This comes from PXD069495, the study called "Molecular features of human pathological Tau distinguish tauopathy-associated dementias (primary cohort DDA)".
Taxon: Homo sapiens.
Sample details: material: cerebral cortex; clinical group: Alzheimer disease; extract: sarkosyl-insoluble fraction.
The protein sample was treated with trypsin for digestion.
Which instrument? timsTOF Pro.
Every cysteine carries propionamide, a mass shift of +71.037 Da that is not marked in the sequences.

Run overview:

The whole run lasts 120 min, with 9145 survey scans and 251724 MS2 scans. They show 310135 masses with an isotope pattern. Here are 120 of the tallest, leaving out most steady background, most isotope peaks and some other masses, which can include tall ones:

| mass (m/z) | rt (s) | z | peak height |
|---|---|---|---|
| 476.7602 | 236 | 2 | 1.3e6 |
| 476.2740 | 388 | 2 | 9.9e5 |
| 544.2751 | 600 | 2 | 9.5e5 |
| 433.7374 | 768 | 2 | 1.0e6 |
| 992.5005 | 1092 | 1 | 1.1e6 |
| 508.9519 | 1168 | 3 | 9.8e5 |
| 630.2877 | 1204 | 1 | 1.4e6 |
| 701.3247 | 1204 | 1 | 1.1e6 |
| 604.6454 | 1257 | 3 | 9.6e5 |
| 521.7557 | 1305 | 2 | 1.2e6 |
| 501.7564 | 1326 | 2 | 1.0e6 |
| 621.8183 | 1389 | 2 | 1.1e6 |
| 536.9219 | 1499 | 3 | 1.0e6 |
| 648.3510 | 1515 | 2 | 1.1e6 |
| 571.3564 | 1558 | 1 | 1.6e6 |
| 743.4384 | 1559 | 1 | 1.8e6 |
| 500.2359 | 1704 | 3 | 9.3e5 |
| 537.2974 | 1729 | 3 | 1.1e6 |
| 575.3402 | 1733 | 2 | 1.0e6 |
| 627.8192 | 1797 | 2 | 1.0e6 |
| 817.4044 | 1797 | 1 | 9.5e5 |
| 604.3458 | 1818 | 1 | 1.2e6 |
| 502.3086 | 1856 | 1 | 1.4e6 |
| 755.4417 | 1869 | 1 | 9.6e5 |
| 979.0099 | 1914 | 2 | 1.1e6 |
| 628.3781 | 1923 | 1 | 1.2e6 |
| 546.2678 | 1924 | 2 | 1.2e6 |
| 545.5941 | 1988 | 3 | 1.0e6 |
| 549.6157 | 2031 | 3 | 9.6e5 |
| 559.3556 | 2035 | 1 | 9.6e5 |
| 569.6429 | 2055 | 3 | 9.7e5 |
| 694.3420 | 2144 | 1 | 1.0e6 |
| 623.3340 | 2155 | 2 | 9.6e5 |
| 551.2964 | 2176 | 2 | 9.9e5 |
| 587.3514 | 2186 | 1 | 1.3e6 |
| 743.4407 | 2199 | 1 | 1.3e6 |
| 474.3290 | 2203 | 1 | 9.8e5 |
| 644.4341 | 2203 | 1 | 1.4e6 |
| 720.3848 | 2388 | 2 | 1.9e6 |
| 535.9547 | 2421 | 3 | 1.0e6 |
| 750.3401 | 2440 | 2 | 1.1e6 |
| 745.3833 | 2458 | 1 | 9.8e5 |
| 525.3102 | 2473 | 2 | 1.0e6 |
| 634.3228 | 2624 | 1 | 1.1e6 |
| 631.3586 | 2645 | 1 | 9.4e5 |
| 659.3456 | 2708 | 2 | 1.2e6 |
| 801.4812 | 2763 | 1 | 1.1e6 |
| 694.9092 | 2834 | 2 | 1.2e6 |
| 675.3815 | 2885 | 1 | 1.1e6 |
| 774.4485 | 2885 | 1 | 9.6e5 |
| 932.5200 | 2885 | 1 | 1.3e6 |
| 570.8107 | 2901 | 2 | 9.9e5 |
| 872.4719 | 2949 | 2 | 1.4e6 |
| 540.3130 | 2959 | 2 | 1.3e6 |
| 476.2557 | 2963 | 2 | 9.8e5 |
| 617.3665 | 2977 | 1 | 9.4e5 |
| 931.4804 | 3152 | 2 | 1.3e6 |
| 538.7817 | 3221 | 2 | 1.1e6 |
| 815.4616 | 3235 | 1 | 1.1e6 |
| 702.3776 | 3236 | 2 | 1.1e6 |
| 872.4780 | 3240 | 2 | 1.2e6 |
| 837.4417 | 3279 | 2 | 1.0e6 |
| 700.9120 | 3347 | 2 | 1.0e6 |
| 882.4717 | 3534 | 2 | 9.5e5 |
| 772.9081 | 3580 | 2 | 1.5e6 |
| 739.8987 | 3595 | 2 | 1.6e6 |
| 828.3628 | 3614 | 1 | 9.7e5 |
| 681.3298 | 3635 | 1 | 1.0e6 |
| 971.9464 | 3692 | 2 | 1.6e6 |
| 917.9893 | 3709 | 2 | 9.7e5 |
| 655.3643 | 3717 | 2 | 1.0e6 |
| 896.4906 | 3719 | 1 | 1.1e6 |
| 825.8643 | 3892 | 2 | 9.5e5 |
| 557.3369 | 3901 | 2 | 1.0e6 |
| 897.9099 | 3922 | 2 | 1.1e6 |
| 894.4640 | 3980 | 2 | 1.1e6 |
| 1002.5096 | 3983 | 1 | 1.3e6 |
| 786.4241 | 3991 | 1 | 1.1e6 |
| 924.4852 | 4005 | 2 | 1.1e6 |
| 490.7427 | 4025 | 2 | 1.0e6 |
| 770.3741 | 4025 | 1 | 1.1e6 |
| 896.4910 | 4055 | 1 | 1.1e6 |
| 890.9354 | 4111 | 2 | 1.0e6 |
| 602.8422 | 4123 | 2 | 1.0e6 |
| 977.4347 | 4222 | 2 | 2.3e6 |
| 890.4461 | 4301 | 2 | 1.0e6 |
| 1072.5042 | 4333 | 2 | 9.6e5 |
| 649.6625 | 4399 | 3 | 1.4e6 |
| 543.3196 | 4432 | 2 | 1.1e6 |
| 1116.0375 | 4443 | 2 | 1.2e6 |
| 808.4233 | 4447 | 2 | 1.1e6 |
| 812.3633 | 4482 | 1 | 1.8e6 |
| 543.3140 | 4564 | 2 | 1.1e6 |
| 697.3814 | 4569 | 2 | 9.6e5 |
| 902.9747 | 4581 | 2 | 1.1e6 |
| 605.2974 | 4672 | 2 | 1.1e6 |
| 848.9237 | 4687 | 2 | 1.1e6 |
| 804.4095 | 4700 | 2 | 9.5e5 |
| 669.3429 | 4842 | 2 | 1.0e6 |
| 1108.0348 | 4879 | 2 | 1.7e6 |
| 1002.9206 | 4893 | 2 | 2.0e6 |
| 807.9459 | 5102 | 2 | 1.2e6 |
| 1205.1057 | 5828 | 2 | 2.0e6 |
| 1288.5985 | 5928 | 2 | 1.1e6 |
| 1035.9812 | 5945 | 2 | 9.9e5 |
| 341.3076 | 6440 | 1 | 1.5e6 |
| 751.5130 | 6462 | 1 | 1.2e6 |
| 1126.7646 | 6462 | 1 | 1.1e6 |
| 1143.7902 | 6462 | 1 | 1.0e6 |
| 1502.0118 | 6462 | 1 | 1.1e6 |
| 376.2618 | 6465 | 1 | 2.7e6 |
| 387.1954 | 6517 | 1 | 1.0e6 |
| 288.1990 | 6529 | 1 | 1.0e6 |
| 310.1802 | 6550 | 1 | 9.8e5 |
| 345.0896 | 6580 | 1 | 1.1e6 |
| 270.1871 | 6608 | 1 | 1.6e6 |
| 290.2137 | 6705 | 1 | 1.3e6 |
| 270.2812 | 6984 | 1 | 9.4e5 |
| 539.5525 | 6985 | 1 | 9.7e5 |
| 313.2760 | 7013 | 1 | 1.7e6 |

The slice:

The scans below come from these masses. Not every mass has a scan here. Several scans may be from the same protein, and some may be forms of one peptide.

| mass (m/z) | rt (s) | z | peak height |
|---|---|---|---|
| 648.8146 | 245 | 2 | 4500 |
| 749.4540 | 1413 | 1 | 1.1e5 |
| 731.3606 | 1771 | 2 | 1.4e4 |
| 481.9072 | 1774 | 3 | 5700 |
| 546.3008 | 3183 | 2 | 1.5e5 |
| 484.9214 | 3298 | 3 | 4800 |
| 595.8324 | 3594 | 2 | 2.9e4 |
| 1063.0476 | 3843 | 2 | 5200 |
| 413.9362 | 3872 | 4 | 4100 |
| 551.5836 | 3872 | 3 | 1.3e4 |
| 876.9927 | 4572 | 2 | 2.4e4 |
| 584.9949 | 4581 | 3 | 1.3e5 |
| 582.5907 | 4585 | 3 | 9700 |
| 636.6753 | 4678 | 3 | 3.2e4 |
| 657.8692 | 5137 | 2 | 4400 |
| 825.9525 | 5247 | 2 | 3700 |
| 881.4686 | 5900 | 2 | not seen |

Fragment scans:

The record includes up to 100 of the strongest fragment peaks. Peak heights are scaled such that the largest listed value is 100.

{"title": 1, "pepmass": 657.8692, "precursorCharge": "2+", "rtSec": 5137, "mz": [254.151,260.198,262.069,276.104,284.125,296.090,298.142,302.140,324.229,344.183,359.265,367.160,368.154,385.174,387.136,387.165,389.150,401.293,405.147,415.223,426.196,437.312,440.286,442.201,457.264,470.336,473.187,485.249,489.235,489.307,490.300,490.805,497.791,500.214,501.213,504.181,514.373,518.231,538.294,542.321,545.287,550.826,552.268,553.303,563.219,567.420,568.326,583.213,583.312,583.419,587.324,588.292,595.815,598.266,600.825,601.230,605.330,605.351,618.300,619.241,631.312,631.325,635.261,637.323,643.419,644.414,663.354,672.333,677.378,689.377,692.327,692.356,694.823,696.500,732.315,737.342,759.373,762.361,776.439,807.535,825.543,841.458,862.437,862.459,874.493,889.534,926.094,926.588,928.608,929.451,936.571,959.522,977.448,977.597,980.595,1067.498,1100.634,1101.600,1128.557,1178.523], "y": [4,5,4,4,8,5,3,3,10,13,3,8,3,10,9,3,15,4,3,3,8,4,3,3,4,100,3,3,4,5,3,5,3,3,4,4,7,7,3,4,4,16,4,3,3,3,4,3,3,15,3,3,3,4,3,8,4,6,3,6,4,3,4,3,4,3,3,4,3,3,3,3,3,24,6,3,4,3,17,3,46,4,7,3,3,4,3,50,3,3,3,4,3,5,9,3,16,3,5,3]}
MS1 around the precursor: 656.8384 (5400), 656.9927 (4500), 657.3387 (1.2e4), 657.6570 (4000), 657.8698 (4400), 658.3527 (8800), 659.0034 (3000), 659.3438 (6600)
Candidate peptides:
* DVCTELLPLIK	99%
Annotated peaks:
470.336 → y4
926.588 → y8
825.543 → y7
696.500 → y6
1100.634 → y9
550.826 → y9^2+
583.419 → y5
389.150 → b3
344.183 → internal TEL
324.229 → internal LLP
387.136 → internal CTE-18
601.230 → b5-18
518.231 → internal CTEL
619.241 → b5
732.315 → b6
260.198 → y2
457.264 → internal TELL
276.104 → internal CT
437.312 → internal LLPL
807.535 → y7-18
405.147 → internal CTE

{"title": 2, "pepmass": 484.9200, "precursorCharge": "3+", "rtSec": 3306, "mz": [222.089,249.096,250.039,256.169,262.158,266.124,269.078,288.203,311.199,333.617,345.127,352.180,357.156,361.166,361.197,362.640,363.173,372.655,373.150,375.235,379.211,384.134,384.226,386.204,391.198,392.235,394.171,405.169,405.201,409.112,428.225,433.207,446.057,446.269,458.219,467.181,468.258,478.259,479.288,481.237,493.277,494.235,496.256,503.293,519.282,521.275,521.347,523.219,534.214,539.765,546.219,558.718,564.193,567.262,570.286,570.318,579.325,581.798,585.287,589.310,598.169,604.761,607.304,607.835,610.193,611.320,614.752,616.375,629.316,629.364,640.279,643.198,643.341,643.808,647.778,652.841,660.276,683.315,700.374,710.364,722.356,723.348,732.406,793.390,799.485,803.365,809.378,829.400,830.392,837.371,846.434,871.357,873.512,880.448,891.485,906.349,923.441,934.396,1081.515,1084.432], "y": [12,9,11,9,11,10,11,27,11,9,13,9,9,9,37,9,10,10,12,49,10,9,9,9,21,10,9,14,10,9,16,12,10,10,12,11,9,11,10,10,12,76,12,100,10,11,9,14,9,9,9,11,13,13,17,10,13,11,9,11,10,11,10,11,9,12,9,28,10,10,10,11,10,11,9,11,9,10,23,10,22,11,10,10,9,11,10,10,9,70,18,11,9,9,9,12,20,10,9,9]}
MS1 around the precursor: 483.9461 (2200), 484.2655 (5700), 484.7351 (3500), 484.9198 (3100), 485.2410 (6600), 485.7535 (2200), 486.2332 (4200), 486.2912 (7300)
Candidate peptides:
* HQLDIDDLQSIR	99%
Annotated peaks:
503.293 → y4
494.235 → b4
837.371 → b7
375.235 → y3
361.197 → b3-18
616.375 → y5
288.203 → y2
722.356 → b6
846.434 → y7
589.310 → b5-18
266.124 → b2
379.211 → b3
829.400 → y7-17
809.378 → a7
539.765 → b9^2+
249.096 → b2-17

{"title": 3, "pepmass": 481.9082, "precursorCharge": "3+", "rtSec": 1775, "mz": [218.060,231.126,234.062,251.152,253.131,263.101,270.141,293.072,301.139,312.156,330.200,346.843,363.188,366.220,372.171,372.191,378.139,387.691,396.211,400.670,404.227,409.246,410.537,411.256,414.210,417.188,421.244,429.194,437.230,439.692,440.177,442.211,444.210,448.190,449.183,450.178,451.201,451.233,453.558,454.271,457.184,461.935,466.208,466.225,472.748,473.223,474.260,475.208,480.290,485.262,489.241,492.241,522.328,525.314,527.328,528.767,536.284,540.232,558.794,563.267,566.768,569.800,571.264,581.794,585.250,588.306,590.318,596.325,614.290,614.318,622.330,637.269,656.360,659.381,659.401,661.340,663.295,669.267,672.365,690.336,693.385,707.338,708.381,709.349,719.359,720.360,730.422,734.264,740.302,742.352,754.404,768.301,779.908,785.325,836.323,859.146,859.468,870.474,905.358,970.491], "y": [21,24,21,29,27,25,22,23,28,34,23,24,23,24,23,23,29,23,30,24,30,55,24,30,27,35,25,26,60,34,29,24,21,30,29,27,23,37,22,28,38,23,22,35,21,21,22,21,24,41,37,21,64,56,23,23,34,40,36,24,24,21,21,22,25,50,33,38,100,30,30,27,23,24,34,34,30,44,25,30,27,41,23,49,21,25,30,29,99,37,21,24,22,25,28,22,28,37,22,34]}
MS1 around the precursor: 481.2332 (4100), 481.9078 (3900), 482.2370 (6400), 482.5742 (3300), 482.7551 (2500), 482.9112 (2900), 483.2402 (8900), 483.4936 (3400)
Candidate peptides:
* NT[Dehydrated]MGAQEAHIYVK	35%
Annotated peaks:
522.328 → y4
409.246 → y3
485.262 → y8-18^2+
457.184 → b5
970.491 → y8-17
730.422 → y6
859.468 → y7
429.194 → a5
785.325 → b8
585.250 → b6
659.381 → y5
768.301 → b8-17
330.200 → y5^2+
905.358 → b9-17

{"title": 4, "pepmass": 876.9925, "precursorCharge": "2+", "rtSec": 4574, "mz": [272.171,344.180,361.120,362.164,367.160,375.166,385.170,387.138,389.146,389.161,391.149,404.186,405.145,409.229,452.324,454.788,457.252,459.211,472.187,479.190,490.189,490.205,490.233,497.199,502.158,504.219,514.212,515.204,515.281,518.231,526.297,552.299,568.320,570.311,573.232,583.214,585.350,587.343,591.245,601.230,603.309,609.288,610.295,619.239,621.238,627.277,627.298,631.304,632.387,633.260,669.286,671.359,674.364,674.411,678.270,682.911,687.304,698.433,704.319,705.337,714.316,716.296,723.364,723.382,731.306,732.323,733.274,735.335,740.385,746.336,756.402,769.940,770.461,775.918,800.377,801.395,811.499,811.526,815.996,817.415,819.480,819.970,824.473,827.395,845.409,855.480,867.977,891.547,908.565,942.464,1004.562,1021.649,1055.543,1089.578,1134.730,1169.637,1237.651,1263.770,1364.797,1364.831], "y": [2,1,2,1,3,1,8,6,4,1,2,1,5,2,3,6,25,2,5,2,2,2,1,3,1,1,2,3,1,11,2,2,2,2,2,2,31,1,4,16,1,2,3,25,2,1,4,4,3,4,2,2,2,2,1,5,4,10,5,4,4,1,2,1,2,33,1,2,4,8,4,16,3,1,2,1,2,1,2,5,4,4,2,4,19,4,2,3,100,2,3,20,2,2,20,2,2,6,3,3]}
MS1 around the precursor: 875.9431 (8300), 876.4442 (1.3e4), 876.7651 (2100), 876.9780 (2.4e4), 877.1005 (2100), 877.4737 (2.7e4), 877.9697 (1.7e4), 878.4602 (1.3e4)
Against scan 1, the neutral mass is about 438.25 Da heavier. Shared peaks include scan 1's b3, b5 and b6. Shifted by that mass: scan 1's y2 to 698.433 (y6 here), y4 to 908.565 (y8 here), y5 to 1021.649 (y9 here), y6 to 1134.730 (y10 here), y7 to 1263.770 (y11 here).
Candidate peptides:
* DVCTELLPLIKPQGR	99%
Annotated peaks:
908.565 → y8
732.323 → b6
585.350 → y5
457.252 → y4
619.239 → b5
1021.649 → y9
1134.730 → y10
845.409 → b7
601.230 → b5-18
769.940 → y13^2+
518.231 → internal CTEL
698.433 → y6
454.788 → y8^2+
1263.770 → y11
817.415 → a7
405.145 → internal CTE
682.911 → y12^2+
472.187 → b4-18
827.395 → b7-18
714.316 → b6-18
819.480 → y14^2+
389.146 → b3
591.245 → a5
632.387 → y11^2+
1364.831 → y12
452.324 → internal PLIK
891.547 → y8-17
867.977 → precursor-18^2+
674.411 → y12-17^2+
942.464 → b8
1055.543 → b9
490.189 → b4
568.320 → y5-17
811.526 → y7
344.180 → internal TEL

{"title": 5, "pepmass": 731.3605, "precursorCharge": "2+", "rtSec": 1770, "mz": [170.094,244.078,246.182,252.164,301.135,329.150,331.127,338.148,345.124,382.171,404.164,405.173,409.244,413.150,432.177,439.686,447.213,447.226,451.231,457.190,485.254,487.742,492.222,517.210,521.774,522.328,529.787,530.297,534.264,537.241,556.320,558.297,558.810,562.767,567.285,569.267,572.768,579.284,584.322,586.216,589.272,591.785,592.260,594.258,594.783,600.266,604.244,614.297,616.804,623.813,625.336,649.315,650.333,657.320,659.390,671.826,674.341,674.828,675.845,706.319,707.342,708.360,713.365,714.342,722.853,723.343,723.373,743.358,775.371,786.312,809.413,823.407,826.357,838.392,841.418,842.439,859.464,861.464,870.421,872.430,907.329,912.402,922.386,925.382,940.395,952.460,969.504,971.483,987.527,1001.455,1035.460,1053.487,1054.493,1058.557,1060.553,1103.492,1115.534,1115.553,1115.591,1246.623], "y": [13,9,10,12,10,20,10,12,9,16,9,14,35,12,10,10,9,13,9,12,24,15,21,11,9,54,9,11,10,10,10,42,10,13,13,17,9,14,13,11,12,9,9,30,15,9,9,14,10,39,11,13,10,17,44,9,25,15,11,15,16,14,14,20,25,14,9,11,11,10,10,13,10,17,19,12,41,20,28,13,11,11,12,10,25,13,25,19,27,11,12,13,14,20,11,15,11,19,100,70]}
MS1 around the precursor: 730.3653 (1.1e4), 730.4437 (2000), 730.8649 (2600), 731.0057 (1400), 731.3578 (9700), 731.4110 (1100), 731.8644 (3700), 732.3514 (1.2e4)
Candidate peptides:
* NTMGAQEAHIYVK	99%
Annotated peaks:
1115.591 → y10
1246.623 → y11
522.328 → y4
659.390 → y5
558.297 → y10^2+
859.464 → y7
623.813 → y11^2+
409.244 → y3
987.527 → y8
722.853 → precursor-17^2+
674.341 → y12^2+
940.395 → b9
969.504 → y8-18
485.254 → y8-18^2+
1058.557 → y9
1054.493 → b10 isotope
1053.487 → b10
338.148 → internal EAH
922.386 → b9-18
1035.460 → b10-18
457.190 → b5-18
842.439 → y7-17
912.402 → a9
246.182 → y2
786.312 → b8-17
404.164 → b4
451.231 → internal EAHI
529.787 → y9^2+
600.266 → b11-17^2+

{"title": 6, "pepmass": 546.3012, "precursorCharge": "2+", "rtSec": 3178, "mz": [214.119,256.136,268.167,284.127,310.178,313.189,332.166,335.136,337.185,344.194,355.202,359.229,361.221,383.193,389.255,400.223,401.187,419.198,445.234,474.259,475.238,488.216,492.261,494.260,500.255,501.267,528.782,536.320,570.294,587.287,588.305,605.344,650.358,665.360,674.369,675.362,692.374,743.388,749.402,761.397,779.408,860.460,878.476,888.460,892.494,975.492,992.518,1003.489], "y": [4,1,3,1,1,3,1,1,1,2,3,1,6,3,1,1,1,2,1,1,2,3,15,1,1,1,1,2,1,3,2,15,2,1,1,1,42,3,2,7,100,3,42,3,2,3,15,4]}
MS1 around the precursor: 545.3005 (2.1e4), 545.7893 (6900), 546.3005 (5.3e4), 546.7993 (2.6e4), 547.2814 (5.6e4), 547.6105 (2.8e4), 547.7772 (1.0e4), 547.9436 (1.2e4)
Candidate peptides:
* VNVSSIMSVR	99%
Annotated peaks:
779.408 → y7
878.476 → y8
692.374 → y6
492.261 → y4
992.518 → y9
605.344 → y5
761.397 → y7-18
361.221 → y3
214.119 → b2
860.460 → y8-18
975.492 → y9-17
383.193 → b4-17
313.189 → b3
344.194 → y3-17
475.238 → y4-17
419.198 → internal SSIM
400.223 → b4
674.369 → y6-18
332.166 → internal SIM

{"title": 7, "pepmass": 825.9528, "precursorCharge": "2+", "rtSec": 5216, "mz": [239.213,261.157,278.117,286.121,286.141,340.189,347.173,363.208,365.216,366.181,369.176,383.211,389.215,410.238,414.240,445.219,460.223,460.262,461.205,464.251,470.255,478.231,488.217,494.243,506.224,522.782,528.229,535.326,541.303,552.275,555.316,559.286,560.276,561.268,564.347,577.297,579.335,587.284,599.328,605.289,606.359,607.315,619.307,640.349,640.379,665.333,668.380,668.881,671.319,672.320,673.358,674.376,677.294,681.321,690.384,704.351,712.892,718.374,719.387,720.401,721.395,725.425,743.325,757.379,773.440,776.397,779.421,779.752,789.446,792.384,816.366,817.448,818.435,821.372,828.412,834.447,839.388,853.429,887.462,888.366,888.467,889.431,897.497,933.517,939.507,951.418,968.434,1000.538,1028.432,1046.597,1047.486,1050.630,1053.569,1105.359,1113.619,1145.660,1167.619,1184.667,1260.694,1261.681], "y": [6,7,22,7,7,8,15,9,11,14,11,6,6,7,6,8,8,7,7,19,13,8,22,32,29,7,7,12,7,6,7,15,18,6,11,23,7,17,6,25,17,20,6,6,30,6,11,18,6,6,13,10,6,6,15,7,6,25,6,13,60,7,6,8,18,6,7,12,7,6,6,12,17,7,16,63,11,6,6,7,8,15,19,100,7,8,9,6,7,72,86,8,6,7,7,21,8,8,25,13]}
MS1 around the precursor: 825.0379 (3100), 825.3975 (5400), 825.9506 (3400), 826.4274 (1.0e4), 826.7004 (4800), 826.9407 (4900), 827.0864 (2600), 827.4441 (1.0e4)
Candidate peptides:
* YGGLDVLVNNAGIAFK	99%
Annotated peaks:
933.517 → y9
1046.597 → y10
834.447 → y8
506.224 → b5
1260.694 → y12
718.374 → b7
605.289 → b6
577.297 → a6
278.117 → b3
488.217 → b5-18
1145.660 → y11
587.284 → b6-18
606.359 → y6
690.384 → a7
720.401 → y7
817.448 → b8
535.326 → y5
365.216 → y3
478.231 → a5
789.446 → a8
286.141 → internal GLD
389.215 → internal GIAF

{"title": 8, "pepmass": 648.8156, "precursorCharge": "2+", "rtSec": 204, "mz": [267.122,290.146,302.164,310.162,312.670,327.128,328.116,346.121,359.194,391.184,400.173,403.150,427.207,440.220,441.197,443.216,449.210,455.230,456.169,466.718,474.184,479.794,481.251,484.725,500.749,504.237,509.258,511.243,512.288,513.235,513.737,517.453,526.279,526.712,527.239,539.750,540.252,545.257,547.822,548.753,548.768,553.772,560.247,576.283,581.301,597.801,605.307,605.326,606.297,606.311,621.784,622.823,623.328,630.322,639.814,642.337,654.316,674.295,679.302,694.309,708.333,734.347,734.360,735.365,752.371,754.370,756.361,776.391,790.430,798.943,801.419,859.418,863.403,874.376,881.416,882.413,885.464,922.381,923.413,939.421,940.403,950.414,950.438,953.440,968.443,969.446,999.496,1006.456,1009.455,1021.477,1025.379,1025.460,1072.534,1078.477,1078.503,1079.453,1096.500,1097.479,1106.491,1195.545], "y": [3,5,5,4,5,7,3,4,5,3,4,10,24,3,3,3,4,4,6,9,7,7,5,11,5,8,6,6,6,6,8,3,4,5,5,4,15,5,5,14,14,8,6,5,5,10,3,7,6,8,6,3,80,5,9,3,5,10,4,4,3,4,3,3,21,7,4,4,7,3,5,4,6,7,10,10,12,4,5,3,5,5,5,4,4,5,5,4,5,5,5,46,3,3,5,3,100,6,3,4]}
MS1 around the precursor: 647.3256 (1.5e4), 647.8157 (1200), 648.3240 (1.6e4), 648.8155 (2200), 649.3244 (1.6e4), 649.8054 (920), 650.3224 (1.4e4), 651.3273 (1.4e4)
Candidate peptides:
* TVAGSEEPVHDR	99%
Annotated peaks:
1096.500 → y10
623.328 → y5
1025.460 → y9
427.207 → y3
752.371 → y6
540.252 → y10-17^2+
548.753 → y10^2+
484.725 → y8^2+
674.295 → b7
882.413 → y7 isotope
881.416 → y7
639.814 → precursor-18^2+
504.237 → b10^2+
513.737 → y9^2+ isotope
513.235 → y9^2+
606.297 → y5-17
863.403 → y7-18
290.146 → y2
527.239 → b6-18
1078.503 → y10-18
545.257 → b6
950.438 → y8-18
539.750 → y10-18^2+
968.443 → y8
526.279 → y4
605.307 → y5-18
734.360 → y6-18

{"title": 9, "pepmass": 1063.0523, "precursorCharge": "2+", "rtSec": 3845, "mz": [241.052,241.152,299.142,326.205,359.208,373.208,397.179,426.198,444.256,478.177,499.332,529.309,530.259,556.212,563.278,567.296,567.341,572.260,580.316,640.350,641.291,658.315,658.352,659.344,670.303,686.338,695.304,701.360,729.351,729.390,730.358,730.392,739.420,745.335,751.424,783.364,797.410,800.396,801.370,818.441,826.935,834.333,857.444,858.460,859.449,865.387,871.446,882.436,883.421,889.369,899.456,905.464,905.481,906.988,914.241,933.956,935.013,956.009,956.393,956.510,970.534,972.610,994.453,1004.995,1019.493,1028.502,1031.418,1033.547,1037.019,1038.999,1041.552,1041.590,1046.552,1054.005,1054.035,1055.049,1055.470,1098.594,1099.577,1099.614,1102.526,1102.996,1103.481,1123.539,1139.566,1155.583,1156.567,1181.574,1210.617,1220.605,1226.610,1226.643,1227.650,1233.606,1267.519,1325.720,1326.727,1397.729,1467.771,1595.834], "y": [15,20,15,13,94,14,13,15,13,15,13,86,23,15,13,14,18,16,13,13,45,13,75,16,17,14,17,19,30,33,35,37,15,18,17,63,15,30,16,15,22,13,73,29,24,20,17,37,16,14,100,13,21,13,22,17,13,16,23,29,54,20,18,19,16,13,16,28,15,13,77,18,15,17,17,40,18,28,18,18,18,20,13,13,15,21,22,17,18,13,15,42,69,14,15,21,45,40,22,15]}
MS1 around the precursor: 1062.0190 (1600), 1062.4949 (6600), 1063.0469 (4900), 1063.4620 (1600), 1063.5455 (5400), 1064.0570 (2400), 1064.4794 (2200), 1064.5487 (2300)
Candidate peptides:
* DVTR[Deamidated]GQAAVQQLQAEGLSPR	85%
Annotated peaks:
899.456 → b9
359.208 → y3
529.309 → y5
658.352 → y6
857.444 → y8
783.364 → b8-17
970.534 → y9
641.291 → b6-17
1226.643 → y11
882.436 → b9-17
729.390 → y7
800.396 → b8
729.351 → b7
956.510 → y18^2+ isotope
1098.594 → y10
530.259 → b5
1467.771 → b14
826.935 → y16^2+
1155.583 → b11
1325.720 → y12
905.481 → y17^2+
701.360 → a7
1054.035 → precursor-18^2+
956.009 → y18^2+
1595.834 → y15
818.441 → y16-17^2+
640.350 → y6-18
658.315 → b6

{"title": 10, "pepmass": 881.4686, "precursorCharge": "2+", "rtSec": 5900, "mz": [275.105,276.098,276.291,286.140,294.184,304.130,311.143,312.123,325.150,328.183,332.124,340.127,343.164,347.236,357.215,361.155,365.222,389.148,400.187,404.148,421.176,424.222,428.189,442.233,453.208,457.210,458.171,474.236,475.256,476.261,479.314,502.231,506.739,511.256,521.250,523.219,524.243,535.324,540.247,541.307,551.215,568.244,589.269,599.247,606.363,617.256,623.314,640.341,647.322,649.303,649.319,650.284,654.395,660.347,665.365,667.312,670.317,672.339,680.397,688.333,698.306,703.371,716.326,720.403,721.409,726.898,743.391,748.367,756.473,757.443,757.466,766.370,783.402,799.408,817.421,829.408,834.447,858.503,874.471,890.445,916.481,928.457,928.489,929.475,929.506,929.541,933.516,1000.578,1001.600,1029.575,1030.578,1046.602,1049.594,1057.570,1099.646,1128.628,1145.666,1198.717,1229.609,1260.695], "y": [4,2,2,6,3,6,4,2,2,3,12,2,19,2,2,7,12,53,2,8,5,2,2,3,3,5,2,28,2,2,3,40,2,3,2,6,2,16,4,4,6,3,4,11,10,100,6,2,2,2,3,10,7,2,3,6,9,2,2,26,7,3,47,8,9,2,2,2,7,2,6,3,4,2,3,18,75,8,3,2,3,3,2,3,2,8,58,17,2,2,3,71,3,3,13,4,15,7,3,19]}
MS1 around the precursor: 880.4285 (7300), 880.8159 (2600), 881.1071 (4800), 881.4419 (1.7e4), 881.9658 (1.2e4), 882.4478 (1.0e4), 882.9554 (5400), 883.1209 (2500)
Relative to scan 7, the neutral mass is about 111.03 Da heavier. Shared peaks include that scan's y5, y6, y7, y8, y9, y10, y11 and y12. Moved by the same mass: scan 7's b3 to 389.148 (b4 here), b5 to 617.256 (b6 here), b6 to 716.326 (b7 here), b7 to 829.408 (b8 here), b8 to 928.489 (b9 here).
Candidate peptides:
* [Glu->pyro-Glu]-EYGGLDVLVNNAGIAFK	75%
Annotated peaks:
617.256 → b6
834.447 → y8
1046.602 → y10
933.516 → y9
389.148 → b4
716.326 → b7
502.231 → b5
474.236 → a5
688.333 → a7
343.164 → internal GGLD
1260.695 → y12
829.408 → b8
535.324 → y5
1145.666 → y11
365.222 → y3
332.124 → b3
599.247 → b6-18
606.363 → y6
720.403 → y7
698.306 → b7-18
304.130 → a3
286.140 → internal GLD
275.105 → b2
1128.628 → y11-17
294.184 → y2
916.481 → y9-17
703.371 → y7-17
1030.578 → y10-17 isotope
817.421 → y8-17
1029.575 → y10-17
928.489 → b9

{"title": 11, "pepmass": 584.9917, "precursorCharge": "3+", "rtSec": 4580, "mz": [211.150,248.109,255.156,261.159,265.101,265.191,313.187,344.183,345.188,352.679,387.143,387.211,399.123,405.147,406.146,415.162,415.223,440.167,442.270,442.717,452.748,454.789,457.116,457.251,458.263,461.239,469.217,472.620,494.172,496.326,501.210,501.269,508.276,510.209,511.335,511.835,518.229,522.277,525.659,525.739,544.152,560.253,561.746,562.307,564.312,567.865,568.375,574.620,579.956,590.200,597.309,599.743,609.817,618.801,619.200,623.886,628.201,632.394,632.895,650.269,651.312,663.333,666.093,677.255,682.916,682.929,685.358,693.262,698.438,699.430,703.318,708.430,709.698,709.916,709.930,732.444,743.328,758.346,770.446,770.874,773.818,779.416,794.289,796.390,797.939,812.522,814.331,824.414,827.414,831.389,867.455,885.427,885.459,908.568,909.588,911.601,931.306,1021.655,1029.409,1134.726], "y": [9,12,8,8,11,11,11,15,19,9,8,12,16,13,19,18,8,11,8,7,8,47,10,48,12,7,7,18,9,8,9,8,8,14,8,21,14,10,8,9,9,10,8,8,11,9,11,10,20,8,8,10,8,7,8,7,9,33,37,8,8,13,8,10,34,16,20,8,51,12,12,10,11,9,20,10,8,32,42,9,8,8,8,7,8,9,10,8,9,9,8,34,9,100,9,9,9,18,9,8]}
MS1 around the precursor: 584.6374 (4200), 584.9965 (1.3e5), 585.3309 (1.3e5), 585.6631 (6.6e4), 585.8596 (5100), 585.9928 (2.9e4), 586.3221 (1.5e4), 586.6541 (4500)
The same neutral mass as scan 4, in a different charge state and at about the same time. Shared peaks include that scan's y4, y6, y8, y8^2+, y9, y10, y11^2+ and y12^2+.
Candidate peptides:
* DVCTELLPLIKPQGR	99%
Annotated peaks:
908.568 → y8
698.438 → y6
457.251 → y4
454.789 → y8^2+
632.895 → y11^2+ isotope
682.916 → y12^2+
632.394 → y11^2+
1021.655 → y9
344.183 → internal TEL
518.229 → internal CTEL
405.147 → internal CTE
567.865 → y10^2+
511.335 → y9^2+
1134.726 → y10
623.886 → y11-17^2+

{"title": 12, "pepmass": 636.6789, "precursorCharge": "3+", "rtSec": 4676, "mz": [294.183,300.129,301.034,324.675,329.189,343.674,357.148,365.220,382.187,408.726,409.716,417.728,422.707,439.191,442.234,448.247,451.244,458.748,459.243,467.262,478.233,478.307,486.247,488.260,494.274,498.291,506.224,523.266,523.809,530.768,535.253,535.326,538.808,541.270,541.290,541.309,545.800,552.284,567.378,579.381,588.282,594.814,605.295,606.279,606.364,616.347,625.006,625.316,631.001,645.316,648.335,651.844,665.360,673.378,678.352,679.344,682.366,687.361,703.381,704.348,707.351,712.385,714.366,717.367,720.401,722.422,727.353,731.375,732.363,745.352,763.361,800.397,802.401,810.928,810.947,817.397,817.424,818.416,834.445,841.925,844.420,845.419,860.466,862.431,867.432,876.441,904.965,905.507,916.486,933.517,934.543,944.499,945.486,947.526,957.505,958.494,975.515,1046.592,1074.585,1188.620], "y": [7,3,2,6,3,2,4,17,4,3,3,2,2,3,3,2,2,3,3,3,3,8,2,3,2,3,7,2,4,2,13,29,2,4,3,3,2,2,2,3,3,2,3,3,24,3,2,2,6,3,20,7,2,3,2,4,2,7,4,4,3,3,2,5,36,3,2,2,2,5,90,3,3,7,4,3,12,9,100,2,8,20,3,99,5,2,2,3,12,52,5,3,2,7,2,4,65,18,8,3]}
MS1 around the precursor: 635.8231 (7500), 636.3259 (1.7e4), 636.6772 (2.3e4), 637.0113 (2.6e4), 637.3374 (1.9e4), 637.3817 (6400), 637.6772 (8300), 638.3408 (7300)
Compared with scan 7, the neutral mass is about 257.12 Da heavier. The peaks in common include scan 7's y3, y5, y6, y7, y8, y9 and y10. Shifted by that mass: scan 7's b3 to 535.253 (b5 here), b5 to 763.361 (b7 here), b6 to 862.431 (b8 here), b7 to 975.515 (b9 here), b8 to 1074.585 (b10 here).
Candidate peptides:
* KEYGGLDVLVNNAGIAFK	99%
Annotated peaks:
834.445 → y8
862.431 → b8
763.361 → b7
975.515 → b9
933.517 → y9
720.401 → y7
535.326 → y5
606.364 → y6
648.335 → b6
845.419 → b8-17
1046.592 → y10
365.220 → y3
535.253 → b5
817.424 → y8-17
916.486 → y9-17
844.420 → b8-18
1074.585 → b10
478.307 → y4
294.183 → y2
687.361 → b13^2+
947.526 → a9
651.844 → b12^2+
324.675 → b6^2+
631.001 → precursor-17^3+
745.352 → b7-18
382.187 → b7^2+
958.494 → b9-17
703.381 → y7-17
523.809 → y10^2+
707.351 → b14-17^2+
467.262 → y9^2+
458.748 → y9-17^2+
478.233 → b4
300.129 → internal NNA
1188.620 → b11
488.260 → b9^2+
422.707 → b8-18^2+
678.352 → b13-18^2+
957.505 → b9-18
594.814 → b11^2+
417.728 → y8^2+

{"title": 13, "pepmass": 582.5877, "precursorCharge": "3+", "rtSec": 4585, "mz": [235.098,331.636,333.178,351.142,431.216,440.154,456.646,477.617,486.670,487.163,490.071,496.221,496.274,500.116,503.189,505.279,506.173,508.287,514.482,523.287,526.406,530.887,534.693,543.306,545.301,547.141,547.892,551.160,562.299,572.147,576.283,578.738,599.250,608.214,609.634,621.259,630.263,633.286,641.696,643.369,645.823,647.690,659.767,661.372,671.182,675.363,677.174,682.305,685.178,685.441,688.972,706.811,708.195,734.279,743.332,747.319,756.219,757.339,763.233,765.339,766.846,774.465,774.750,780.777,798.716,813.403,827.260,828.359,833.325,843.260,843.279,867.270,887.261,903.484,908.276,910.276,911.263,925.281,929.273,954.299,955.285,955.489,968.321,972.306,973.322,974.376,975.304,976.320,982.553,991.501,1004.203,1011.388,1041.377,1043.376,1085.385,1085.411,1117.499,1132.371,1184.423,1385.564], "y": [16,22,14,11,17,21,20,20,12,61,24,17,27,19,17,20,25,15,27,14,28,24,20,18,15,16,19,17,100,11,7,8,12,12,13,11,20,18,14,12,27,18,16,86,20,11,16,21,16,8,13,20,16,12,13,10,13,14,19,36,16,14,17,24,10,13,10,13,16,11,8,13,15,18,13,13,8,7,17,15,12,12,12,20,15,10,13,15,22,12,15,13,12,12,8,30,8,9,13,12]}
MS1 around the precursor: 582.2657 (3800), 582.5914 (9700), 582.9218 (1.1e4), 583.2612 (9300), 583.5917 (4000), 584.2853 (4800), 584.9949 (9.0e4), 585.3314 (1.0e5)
Candidate peptides:
* SETITEEELVGLMNK, carrying an iron(III) ion in place of three protons (+52.911 Da) at an undetermined site	90%
Annotated peaks:
562.299 → y5
661.372 → y6
765.339 → y13^2+
972.306 → b8
505.279 → y4
903.484 → y8
431.216 → b4
954.299 → b8-18
774.465 → y7
843.260 → b7
1085.385 → b9

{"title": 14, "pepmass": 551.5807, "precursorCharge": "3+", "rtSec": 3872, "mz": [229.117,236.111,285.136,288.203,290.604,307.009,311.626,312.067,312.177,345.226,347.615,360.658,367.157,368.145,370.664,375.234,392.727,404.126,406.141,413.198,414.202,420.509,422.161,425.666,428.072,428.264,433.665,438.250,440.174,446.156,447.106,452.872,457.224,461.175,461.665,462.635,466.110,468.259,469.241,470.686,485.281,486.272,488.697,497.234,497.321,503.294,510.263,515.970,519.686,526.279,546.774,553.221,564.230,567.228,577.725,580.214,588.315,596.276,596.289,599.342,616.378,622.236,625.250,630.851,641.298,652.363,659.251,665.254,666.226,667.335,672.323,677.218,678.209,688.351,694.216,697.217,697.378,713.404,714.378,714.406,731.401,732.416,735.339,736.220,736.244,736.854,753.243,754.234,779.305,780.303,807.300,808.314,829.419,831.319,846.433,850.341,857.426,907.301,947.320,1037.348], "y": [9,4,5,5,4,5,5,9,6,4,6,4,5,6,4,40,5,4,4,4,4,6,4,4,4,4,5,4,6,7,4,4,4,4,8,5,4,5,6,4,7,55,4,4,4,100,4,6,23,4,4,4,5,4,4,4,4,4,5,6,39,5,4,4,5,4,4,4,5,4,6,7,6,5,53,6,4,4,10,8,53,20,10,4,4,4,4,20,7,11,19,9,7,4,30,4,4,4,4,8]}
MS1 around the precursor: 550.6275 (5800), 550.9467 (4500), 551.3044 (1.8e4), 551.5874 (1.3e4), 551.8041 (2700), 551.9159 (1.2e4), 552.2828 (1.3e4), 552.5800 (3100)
Against scan 2, the neutral mass is about 199.98 Da heavier. The peaks in common include that scan's y2, y3, y4, y5 and y7. Moved by the same mass: that scan's b4 to 694.216 (b5 here), b7 to 1037.348 (b8 here).
Candidate peptides:
* FHQLDIDDLQSIR with an iron(III) ion in place of three protons (+52.911 Da) (unlocalised)	90%
Annotated peaks:
503.294 → y4
486.272 → y4-17
694.216 → b5
731.401 → y6
375.234 → y3
616.378 → y5
846.433 → y7
807.300 → b6
714.378 → y6-17
229.117 → internal ID
1037.348 → b8
461.665 → b7^2+
779.305 → a6
485.281 → y4-18
829.419 → y7-17
599.342 → y5-17
347.615 → b5^2+
285.136 → b2
288.203 → y2
564.230 → y9^2+
666.226 → a5
526.279 → b4
413.198 → b3
713.404 → y6-18

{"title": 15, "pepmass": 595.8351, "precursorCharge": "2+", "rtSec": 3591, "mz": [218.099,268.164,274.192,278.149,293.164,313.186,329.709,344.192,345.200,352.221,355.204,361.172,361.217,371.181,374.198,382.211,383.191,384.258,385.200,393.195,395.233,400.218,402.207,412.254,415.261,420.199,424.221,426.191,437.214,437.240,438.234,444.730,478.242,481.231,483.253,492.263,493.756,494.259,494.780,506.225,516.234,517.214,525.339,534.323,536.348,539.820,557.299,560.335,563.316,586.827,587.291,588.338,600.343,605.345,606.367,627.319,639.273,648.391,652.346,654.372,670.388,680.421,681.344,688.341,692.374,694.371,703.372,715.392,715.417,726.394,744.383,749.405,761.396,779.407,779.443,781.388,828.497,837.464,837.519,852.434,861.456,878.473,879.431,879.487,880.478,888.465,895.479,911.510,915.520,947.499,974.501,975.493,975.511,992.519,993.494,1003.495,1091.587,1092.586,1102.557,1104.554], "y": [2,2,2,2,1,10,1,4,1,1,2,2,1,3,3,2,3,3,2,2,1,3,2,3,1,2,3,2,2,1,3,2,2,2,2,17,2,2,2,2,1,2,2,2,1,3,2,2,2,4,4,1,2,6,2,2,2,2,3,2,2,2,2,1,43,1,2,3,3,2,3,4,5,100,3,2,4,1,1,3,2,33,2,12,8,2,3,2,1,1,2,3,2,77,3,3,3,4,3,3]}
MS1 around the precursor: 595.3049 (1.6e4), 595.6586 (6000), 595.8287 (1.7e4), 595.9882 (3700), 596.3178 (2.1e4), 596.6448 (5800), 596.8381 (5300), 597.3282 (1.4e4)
Relative to scan 6, the neutral mass is about 99.07 Da heavier. The peaks in common include scan 6's y3, y4, y5, y6, y7, y8 and y9. Moved by the same mass: scan 6's b2 to 313.186 (b3 here), b3 to 412.254 (b4 here).
Candidate peptides:
* VVNVSSIMSVR	99%
Annotated peaks:
779.407 → y7
992.519 → y9
692.374 → y6
878.473 → y8
492.263 → y4
313.186 → b3
605.345 → y5
761.396 → y7-18
586.827 → precursor-18^2+
344.192 → y3-17
1092.586 → y10 isotope
384.258 → a4
1091.587 → y10
412.254 → b4
400.218 → internal VNVS
975.493 → y9-17
975.511 → y9-18 isotope
974.501 → y9-18
861.456 → y8-17
395.233 → b4-17
361.217 → y3

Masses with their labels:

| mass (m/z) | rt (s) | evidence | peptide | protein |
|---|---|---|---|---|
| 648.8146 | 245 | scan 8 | TVAGSEEPVHDR | OPALIN |
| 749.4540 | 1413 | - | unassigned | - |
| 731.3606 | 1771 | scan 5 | NTMGAQEAHIYVK | OPALIN |
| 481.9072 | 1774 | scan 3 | NT[Dehydrated]MGAQEAHIYVK (only a guess) | OPALIN, if the peptide is right |
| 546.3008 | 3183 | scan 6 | VNVSSIMSVR | CBR1 |
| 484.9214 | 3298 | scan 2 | HQLDIDDLQSIR | CBR1 (or a close relative) |
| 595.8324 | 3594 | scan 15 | VVNVSSIMSVR | CBR1 |
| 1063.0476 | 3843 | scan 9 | DVTR[Deamidated]GQAAVQQLQAEGLSPR | CBR1 |
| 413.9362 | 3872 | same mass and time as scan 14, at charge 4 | FHQLDIDDLQSIR and an iron(III) ion in place of three protons (+52.911 Da), position not fixed by the fragments | CBR1 (or a close relative) |
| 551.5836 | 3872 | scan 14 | FHQLDIDDLQSIR and an iron(III) ion in place of three protons (+52.911 Da), position not fixed by the fragments | CBR1 (or a close relative) |
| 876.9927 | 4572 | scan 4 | DVCTELLPLIKPQGR | CBR1 |
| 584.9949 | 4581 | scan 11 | DVCTELLPLIKPQGR | CBR1 |
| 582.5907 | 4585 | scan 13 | SETITEEELVGLMNK, carrying an iron(III) ion in place of three protons (+52.911 Da) at an undetermined site | CBR1 |
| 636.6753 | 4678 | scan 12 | KEYGGLDVLVNNAGIAFK | CBR1 |
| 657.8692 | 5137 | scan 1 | DVCTELLPLIK | CBR1 |
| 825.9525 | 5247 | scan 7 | YGGLDVLVNNAGIAFK | CBR1 |
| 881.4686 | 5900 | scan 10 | [Glu->pyro-Glu]-EYGGLDVLVNNAGIAFK (uncertain) | CBR1, if the peptide is right |

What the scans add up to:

- Scans 1, 2, 4, 6, 7, 9, 11, 12, 13, 14 and 15: 10 peptides of Carbonyl reductase [NADPH] 1 (CBR1, P16152). These scans cover residues 39-71, 79-96, 120-145 and 160-174 of its 277 residues. 2 of the peptides could also come from a close relative. Scan 10 may belong here too.
- Scans 5 and 8: 2 peptides of Opalin (OPALIN, Q96PE5). These scans cover residues 94-118 of its 141 residues. Scan 3 may belong here too.